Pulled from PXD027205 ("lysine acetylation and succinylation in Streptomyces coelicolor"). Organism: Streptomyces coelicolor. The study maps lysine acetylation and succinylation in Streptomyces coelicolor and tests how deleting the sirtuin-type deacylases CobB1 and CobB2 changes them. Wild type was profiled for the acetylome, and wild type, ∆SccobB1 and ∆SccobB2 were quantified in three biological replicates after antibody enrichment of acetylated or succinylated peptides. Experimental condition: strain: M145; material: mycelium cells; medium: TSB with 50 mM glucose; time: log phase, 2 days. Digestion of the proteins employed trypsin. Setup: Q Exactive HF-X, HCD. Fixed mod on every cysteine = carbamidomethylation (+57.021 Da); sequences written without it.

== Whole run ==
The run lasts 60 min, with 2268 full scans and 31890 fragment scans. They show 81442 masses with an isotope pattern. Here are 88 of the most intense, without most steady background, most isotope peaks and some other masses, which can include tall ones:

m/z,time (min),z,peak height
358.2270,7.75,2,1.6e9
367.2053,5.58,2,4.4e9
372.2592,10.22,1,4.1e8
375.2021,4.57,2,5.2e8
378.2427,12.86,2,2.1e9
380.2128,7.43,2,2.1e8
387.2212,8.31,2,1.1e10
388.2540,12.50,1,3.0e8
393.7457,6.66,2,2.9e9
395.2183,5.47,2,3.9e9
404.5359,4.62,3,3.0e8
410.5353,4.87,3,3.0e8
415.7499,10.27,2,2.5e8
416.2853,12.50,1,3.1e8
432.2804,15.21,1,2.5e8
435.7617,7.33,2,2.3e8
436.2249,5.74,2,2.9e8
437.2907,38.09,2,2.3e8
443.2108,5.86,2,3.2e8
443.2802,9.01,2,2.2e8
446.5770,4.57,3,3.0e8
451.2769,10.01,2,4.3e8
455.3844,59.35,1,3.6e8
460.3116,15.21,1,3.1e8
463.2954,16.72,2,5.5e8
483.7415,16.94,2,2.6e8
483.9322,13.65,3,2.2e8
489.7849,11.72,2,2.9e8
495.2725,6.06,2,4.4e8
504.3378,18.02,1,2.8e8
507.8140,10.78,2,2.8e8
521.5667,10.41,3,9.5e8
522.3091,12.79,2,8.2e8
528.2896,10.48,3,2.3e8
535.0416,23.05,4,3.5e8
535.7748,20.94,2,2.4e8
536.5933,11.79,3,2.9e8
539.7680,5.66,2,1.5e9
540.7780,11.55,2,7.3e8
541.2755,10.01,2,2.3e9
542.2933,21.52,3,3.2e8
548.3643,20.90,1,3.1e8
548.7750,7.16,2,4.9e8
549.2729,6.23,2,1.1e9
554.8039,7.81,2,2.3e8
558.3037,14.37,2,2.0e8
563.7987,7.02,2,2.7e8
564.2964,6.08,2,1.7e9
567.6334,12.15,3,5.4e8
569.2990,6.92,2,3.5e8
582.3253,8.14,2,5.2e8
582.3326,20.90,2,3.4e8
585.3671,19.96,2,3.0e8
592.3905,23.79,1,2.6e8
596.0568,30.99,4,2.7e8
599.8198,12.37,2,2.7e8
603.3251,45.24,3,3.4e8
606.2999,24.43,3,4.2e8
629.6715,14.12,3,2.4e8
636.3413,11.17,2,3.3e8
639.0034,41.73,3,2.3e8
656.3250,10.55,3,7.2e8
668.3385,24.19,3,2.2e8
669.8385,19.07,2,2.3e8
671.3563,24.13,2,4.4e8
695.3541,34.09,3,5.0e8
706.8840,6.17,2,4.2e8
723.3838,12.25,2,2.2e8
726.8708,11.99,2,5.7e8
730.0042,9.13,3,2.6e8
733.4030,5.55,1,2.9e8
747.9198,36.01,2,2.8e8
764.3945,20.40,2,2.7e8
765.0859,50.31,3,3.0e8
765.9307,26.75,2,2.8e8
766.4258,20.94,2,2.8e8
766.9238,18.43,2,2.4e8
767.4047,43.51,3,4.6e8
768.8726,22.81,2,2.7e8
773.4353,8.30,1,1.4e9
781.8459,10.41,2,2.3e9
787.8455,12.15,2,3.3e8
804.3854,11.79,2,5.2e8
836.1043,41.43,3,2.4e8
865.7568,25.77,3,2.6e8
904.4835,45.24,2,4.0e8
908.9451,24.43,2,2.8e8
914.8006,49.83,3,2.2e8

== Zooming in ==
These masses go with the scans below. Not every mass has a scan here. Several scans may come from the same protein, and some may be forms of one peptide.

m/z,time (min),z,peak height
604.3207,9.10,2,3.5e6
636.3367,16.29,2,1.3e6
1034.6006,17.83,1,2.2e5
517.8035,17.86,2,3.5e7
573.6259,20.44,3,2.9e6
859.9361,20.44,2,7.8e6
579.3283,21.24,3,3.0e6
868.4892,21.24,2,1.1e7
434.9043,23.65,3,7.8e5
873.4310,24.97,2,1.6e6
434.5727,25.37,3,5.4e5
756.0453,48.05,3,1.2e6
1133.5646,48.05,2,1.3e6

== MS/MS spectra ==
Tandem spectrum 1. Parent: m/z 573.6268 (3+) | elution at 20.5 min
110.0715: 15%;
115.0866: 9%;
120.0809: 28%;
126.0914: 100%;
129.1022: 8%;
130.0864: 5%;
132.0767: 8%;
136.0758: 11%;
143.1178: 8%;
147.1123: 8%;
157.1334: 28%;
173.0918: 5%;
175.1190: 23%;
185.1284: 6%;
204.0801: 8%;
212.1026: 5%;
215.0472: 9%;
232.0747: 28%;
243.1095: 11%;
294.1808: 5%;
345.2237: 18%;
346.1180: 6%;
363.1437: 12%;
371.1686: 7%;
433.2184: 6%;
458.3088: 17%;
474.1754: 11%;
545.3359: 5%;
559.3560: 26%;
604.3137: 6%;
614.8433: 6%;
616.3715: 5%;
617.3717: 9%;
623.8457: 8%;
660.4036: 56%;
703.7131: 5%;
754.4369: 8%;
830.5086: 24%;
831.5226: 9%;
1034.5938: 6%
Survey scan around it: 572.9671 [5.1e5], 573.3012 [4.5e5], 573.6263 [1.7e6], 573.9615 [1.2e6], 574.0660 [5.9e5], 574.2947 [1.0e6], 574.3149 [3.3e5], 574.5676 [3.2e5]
Candidate: ACNQPNGFK(+42.01)TTIAVR
How sure: 99%
Marked peaks: 120.0809 (imm F); 126.0914 (imm K(ac)-NH3); 143.1178 (imm K(ac)); 157.1334 (internal IA-CO); 175.1190 (y1); 185.1284 (internal IA); 204.0801 (a2); 212.1026 (internal PN); 232.0747 (b2); 243.1095 (internal NQ); 345.2237 (y3); 346.1180 (b3); 458.3088 (y4); 474.1754 (b4); 559.3560 (y5); 614.8433 (y11-NH3++); 660.4036 (y6); 830.5086 (y7); 1034.5938 (y9)

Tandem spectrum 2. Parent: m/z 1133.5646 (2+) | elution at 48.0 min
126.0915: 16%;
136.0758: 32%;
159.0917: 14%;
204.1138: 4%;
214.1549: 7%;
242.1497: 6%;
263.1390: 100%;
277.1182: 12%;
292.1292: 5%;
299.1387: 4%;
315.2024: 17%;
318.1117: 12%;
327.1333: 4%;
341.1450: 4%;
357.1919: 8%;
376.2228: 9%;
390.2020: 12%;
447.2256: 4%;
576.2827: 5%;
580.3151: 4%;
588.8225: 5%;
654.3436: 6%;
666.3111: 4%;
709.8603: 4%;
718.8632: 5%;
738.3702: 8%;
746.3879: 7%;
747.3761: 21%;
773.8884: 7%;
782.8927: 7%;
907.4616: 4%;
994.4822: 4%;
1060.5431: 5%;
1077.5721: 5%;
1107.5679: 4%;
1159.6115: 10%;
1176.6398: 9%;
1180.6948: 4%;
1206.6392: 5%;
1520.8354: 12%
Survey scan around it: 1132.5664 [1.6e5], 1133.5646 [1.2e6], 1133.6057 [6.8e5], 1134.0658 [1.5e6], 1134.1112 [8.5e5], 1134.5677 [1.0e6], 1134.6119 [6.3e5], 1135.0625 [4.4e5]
Candidate: QIATEINHK(+42.01)VMEGAYYLPF
How sure: 99%
Marked peaks: 126.0915 (imm K(ac)-NH3); 136.0758 (imm Y); 214.1549 (a2); 242.1497 (b2); 263.1390 (y2); 292.1292 (internal GAY); 299.1387 (internal YY-CO); 318.1117 (internal MEG); 327.1333 (internal YY); 376.2228 (y3); 588.8225 (b10++); 654.3436 (b11++); 709.8603 (b12-H2O++); 718.8632 (b12++); 738.3702 (b13-H2O++); 747.3761 (b13++); 773.8884 (b14-H2O++); 782.8927 (b14++); 907.4616 (b8); 1060.5431 (b9-NH3); 1077.5721 (b9); 1159.6115 (b10-NH3); 1176.6398 (b10)

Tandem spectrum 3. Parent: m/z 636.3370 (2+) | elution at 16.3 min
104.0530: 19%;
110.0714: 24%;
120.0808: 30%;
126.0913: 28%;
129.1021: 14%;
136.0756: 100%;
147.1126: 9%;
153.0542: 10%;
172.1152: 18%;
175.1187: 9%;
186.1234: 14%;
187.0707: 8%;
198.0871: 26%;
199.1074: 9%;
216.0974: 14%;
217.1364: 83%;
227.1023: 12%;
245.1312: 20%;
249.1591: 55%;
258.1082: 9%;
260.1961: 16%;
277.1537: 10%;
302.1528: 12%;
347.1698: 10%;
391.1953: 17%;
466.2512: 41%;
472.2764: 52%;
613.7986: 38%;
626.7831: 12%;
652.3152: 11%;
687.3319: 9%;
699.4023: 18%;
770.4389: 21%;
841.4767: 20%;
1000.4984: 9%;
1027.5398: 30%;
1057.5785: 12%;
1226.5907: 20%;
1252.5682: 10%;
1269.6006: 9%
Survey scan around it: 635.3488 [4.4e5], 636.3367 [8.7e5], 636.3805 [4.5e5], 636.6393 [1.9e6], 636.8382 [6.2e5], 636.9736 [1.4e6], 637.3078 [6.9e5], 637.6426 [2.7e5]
Candidate: MLGEAAGK(+42.01)PDLK
How sure: 99%
Marked peaks: 104.0530 (imm M); 126.0913 (imm K(ac)-NH3); 129.1021 (y1-H2O); 147.1126 (y1); 217.1364 (a2); 245.1312 (b2); 258.1082 (internal GEA); 260.1961 (y2); 302.1528 (b3); 472.2764 (y4); 699.4023 (y6); 770.4389 (y7); 841.4767 (y8); 1027.5398 (y10)

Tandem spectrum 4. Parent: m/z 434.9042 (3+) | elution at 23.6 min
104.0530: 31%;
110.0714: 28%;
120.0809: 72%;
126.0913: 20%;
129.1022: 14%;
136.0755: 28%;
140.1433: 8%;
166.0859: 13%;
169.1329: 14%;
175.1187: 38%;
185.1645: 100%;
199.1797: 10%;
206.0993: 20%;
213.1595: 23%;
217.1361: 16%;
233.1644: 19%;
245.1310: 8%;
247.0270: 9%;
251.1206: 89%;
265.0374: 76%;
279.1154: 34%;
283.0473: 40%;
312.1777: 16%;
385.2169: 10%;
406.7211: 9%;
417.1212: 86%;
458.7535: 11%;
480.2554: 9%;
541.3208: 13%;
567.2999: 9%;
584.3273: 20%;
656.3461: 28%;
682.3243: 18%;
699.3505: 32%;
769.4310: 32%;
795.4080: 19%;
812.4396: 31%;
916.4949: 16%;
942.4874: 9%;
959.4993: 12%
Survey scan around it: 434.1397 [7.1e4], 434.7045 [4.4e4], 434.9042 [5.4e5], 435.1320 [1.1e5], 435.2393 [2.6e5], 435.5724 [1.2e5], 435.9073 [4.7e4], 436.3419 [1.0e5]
Candidate: VIMFLDTK(+43.01)HR
How sure: 90%
Marked peaks: 104.0530 (imm M); 110.0714 (imm H); 120.0809 (imm F); 175.1187 (y1); 185.1645 (a2); 213.1595 (b2); 217.1361 (internal IM-CO); 245.1310 (internal IM); 251.1206 (internal MF-CO); 279.1154 (internal MF); 312.1777 (y2); 406.7211 (y6++); 480.2554 (y7++); 567.2999 (y4-NH3); 584.3273 (y4); 682.3243 (y5-NH3); 699.3505 (y5); 795.4080 (y6-NH3); 812.4396 (y6); 942.4874 (y7-NH3); 959.4993 (y7)

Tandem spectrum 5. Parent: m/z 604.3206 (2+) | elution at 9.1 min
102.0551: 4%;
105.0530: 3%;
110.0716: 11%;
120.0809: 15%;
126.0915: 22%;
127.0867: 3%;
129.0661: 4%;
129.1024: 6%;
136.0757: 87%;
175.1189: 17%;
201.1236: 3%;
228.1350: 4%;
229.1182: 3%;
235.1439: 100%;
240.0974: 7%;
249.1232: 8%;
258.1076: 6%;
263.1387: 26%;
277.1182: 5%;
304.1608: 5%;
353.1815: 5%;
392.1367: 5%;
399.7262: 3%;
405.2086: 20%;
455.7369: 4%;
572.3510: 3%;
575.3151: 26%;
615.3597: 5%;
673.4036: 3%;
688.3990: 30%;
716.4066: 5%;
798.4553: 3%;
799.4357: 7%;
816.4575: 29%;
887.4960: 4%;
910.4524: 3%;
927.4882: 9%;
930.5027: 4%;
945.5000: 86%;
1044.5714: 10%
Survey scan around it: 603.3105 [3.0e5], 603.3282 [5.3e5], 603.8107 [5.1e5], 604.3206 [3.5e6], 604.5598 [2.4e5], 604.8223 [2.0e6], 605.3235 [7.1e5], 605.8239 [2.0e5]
Candidate: YVEQLK(+42.01)TER
How sure: 99%
Marked peaks: 102.0551 (imm E); 126.0915 (imm K(ac)-NH3); 136.0757 (imm Y); 175.1189 (y1); 201.1236 (internal VE-CO); 229.1182 (internal VE); 235.1439 (a2); 240.0974 (internal EQ-H2O); 258.1076 (internal EQ); 263.1387 (b2); 304.1608 (y2); 399.7262 (y6-H2O++); 405.2086 (y3); 575.3151 (y4); 688.3990 (y5); 799.4357 (y6-NH3); 816.4575 (y6); 927.4882 (y7-H2O); 945.5000 (y7); 1044.5714 (y8)

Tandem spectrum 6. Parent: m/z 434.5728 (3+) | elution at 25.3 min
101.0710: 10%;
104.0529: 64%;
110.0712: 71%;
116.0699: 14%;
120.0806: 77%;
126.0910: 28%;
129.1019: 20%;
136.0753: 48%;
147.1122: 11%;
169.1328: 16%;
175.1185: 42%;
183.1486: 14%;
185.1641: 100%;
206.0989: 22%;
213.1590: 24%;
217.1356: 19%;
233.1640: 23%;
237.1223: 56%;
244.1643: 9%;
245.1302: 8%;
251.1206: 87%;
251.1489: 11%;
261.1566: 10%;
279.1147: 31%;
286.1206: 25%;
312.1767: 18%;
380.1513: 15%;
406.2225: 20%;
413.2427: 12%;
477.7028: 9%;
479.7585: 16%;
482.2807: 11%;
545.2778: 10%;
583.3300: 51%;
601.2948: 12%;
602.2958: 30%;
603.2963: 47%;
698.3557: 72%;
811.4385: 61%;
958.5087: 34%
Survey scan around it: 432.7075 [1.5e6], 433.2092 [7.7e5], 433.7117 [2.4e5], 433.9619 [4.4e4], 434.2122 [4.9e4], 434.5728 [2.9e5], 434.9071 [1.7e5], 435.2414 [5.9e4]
Relative to scan 4, this peptide measures about 0.99 Da lighter. Recurring here: scan 4's b2, y1 and y2. Shifted by that mass, divided by the ion's charge: that scan's y4 to 583.3300, y5 to 698.3557, y6 to 811.4385, y6++ to 406.2225, y7 to 958.5087.
Candidate: VIMFLDTK(+42.01)HR
How sure: 99%
Marked peaks: 104.0529 (imm M); 110.0712 (imm H); 120.0806 (imm F); 126.0910 (imm K(ac)-NH3); 175.1185 (y1); 185.1641 (a2); 213.1590 (b2); 217.1356 (internal IM-CO); 233.1640 (internal FL-CO); 245.1302 (internal IM); 251.1206 (internal MF-CO); 261.1566 (internal FL); 279.1147 (internal MF); 312.1767 (y2); 406.2225 (y6++); 479.7585 (y7++); 482.2807 (y3); 545.2778 (y8++); 583.3300 (y4); 698.3557 (y5); 811.4385 (y6); 958.5087 (y7)

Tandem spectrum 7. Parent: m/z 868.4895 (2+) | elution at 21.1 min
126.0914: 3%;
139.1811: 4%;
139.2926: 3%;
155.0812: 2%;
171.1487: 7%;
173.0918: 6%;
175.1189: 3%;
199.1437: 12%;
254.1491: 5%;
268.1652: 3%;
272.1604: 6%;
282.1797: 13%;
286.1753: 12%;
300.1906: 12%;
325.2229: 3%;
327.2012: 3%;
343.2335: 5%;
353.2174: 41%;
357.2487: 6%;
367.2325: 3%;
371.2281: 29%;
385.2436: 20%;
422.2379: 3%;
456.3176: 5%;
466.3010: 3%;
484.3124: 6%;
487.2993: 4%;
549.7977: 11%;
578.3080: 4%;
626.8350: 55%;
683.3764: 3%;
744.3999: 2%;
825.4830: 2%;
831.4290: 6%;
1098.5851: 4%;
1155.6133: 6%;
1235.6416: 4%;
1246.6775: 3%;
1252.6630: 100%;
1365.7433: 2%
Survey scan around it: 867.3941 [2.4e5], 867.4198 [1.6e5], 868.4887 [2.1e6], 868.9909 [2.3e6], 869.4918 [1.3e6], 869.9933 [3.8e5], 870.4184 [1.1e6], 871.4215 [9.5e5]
Candidate: VVTAIPGPK(+42.01)SQELQAR
How sure: 99%
Marked peaks: 126.0914 (imm K(ac)-NH3); 155.0812 (internal PG); 171.1487 (a2); 173.0918 (internal TA); 175.1189 (y1); 199.1437 (b2); 254.1491 (internal VTA-H2O); 268.1652 (internal PK(+42.01)); 272.1604 (internal VTA); 282.1797 (b3-H2O); 286.1753 (internal TAI); 300.1906 (b3); 343.2335 (a4); 353.2174 (b4-H2O); 371.2281 (b4); 385.2436 (internal VTAI); 422.2379 (internal PGPK(+42.01)); 456.3176 (a5); 466.3010 (b5-H2O); 484.3124 (b5); 487.2993 (y4); 549.7977 (y9++); 578.3080 (y10++); 626.8350 (y11++); 683.3764 (y12++); 744.3999 (y6); 831.4290 (y7); 1098.5851 (y9); 1155.6133 (y10); 1235.6416 (y11-NH3); 1252.6630 (y11); 1365.7433 (y12)

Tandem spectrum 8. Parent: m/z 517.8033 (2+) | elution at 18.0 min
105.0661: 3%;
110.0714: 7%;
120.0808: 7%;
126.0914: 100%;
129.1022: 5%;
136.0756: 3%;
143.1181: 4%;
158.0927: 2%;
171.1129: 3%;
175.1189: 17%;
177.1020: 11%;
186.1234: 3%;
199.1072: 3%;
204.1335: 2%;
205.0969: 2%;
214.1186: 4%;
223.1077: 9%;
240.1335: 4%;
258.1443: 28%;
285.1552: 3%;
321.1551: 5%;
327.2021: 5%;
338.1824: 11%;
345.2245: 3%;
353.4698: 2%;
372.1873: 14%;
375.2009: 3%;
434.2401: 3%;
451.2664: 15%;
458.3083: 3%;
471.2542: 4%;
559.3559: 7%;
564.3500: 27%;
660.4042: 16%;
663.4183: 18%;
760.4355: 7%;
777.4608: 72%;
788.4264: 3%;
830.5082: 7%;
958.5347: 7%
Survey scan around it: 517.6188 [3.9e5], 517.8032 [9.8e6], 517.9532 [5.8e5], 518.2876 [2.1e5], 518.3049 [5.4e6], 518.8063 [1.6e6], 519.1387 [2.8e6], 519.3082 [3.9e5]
Relative to scan 1, the neutral mass is about 684.27 Da lighter. Shared peaks include scan 1's y1, y3, y4, y5, y6 and y7.
Candidate: GFK(+42.01)TTIAVR
How sure: 99%
Marked peaks: 120.0808 (imm F); 126.0914 (imm K(ac)-NH3); 143.1181 (imm K(ac)); 158.0927 (y1-NH3); 175.1189 (y1); 177.1020 (a2); 205.0969 (b2); 345.2245 (y3); 375.2009 (b3); 458.3083 (y4); 559.3559 (y5); 660.4042 (y6); 830.5082 (y7)

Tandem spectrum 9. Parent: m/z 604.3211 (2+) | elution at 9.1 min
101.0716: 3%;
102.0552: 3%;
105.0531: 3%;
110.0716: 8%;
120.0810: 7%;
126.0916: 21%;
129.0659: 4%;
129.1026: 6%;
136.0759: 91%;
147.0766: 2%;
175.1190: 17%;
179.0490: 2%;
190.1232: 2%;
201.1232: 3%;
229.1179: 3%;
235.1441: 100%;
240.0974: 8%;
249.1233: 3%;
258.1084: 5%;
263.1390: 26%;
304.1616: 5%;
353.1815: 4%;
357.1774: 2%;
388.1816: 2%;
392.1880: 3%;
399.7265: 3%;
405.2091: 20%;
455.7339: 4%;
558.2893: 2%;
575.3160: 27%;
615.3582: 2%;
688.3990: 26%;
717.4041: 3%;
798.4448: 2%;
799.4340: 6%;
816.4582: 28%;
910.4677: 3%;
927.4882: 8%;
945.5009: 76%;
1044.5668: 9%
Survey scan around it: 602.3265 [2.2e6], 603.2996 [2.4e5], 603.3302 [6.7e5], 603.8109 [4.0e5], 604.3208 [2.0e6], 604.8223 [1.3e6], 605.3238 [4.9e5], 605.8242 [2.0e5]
Same precursor as scan 5 and at about the same time. The peaks in common include that scan's y1, y2, y3, y4, y5, y6, y7 and y8.
Candidate: YVEQLK(+42.01)TER
How sure: 99%
Marked peaks: 101.0716 (imm Q); 102.0552 (imm E); 126.0916 (imm K(ac)-NH3); 136.0759 (imm Y); 175.1190 (y1); 201.1232 (internal VE-CO); 229.1179 (internal VE); 235.1441 (a2); 240.0974 (internal EQ-H2O); 258.1084 (internal EQ); 263.1390 (b2); 304.1616 (y2); 357.1774 (internal VEQ); 388.1816 (y3-NH3); 399.7265 (y6-H2O++); 405.2091 (y3); 558.2893 (y4-NH3); 575.3160 (y4); 688.3990 (y5); 798.4448 (y6-H2O); 799.4340 (y6-NH3); 816.4582 (y6); 927.4882 (y7-H2O); 945.5009 (y7); 1044.5668 (y8)

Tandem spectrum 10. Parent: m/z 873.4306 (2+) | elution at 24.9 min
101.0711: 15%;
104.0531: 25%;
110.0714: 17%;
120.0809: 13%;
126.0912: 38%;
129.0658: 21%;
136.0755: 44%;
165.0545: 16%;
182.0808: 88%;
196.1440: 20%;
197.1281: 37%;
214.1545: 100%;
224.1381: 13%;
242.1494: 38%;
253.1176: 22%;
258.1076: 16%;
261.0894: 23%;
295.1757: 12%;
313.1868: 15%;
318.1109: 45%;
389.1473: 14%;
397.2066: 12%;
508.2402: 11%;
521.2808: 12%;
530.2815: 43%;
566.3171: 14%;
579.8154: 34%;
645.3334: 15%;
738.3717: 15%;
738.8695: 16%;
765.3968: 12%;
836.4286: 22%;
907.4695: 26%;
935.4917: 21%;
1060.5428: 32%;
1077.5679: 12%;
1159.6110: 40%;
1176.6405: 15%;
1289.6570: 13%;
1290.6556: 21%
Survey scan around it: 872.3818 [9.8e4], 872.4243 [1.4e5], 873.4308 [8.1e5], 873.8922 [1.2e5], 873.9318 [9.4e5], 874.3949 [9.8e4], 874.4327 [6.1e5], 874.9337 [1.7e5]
Compared with scan 2, the neutral mass is about 520.27 Da lighter. The peaks in common include that scan's b2, b8, b9 and b10.
Candidate: QIATEINHK(+42.01)VMEGAY
How sure: 99%
Marked peaks: 101.0711 (a1); 104.0531 (imm M); 110.0714 (imm H); 126.0912 (imm K(ac)-NH3); 129.0658 (internal GA); 136.0755 (imm Y); 182.0808 (y1); 214.1545 (a2); 224.1381 (b2-H2O); 242.1494 (b2); 253.1176 (y2); 258.1076 (internal EGA); 261.0894 (internal ME); 295.1757 (b3-H2O); 313.1868 (b3); 318.1109 (internal MEG); 389.1473 (internal MEGA); 397.2066 (b4-NH3); 521.2808 (internal NHK(+42.01)V); 530.2815 (b9-H2O++); 579.8154 (b10-H2O++); 645.3334 (b11-H2O++); 738.3717 (b13-H2O++); 738.8695 (b13-H2O++ iso1); 907.4695 (b8); 1060.5428 (b9-NH3); 1077.5679 (b9); 1159.6110 (b10-NH3); 1176.6405 (b10); 1289.6570 (b11-H2O); 1290.6556 (b11-NH3)

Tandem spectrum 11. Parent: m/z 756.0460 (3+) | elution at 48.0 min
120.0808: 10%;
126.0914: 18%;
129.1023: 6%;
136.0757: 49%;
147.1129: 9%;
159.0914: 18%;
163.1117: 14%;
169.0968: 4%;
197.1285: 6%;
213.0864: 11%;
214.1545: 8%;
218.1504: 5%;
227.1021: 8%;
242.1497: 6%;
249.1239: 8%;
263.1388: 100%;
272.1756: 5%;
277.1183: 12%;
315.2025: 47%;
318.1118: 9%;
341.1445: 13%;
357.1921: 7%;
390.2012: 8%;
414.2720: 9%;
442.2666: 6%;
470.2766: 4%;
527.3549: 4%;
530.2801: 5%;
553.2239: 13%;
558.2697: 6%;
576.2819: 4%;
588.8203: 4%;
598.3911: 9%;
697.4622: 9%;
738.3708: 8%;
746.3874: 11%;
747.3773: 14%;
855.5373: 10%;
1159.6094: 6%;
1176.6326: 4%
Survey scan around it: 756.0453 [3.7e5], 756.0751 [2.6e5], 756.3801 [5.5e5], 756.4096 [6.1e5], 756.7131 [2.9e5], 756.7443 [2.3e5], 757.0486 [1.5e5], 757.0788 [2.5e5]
The same neutral mass as scan 2, in a different charge state and at about the same time. The peaks in common include scan 2's b2, b10, b10++, b13++ and y2.
Candidate: QIATEINHK(+42.01)VMEGAYYLPF
How sure: 60%
Marked peaks: 120.0808 (imm F); 126.0914 (imm K(ac)-NH3); 136.0757 (imm Y); 214.1545 (a2); 242.1497 (b2); 263.1388 (y2); 318.1118 (internal MEG); 530.2801 (b9-H2O++); 588.8203 (b10++); 738.3708 (b13-H2O++); 747.3773 (b13++); 1159.6094 (b10-NH3); 1176.6326 (b10)

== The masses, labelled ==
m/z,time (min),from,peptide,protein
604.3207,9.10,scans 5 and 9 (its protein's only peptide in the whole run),YVEQLK(+42.01)TER,hisC (rests on one peptide)
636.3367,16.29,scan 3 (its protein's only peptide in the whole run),MLGEAAGK(+42.01)PDLK,Zinc-dependent metalloprotease (Q9FCI9) (rests on one peptide)
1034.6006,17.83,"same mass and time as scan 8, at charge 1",GFK(+42.01)TTIAVR,Oligopeptide-binding lipoprotein (O86572)
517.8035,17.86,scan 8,GFK(+42.01)TTIAVR,Oligopeptide-binding lipoprotein (O86572)
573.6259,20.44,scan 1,ACNQPNGFK(+42.01)TTIAVR,Oligopeptide-binding lipoprotein (O86572)
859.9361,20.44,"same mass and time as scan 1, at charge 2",ACNQPNGFK(+42.01)TTIAVR,Oligopeptide-binding lipoprotein (O86572)
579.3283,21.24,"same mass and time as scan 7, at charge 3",VVTAIPGPK(+42.01)SQELQAR,gabT
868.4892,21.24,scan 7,VVTAIPGPK(+42.01)SQELQAR,gabT
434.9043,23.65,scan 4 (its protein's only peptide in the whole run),VIMFLDTK(+43.01)HR,DEAD-box RNA helicase (Q9L0X2) (rests on one peptide)
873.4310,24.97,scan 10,QIATEINHK(+42.01)VMEGAY,Oligopeptide-binding lipoprotein (O86572)
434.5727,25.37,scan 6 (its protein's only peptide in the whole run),VIMFLDTK(+42.01)HR,DEAD-box RNA helicase (Q9L0X2) (rests on one peptide)
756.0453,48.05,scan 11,QIATEINHK(+42.01)VMEGAYYLPF (uncertain),"Oligopeptide-binding lipoprotein (O86572), if the peptide is right"
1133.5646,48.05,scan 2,QIATEINHK(+42.01)VMEGAYYLPF,Oligopeptide-binding lipoprotein (O86572)

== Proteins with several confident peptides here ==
- Scans 1, 2, 8 and 10: 4 peptides of Oligopeptide-binding lipoprotein (SCO5477, O86572). These scans cover residues 420-434 and 544-562 of its 600 residues. Scan 11 may belong here too.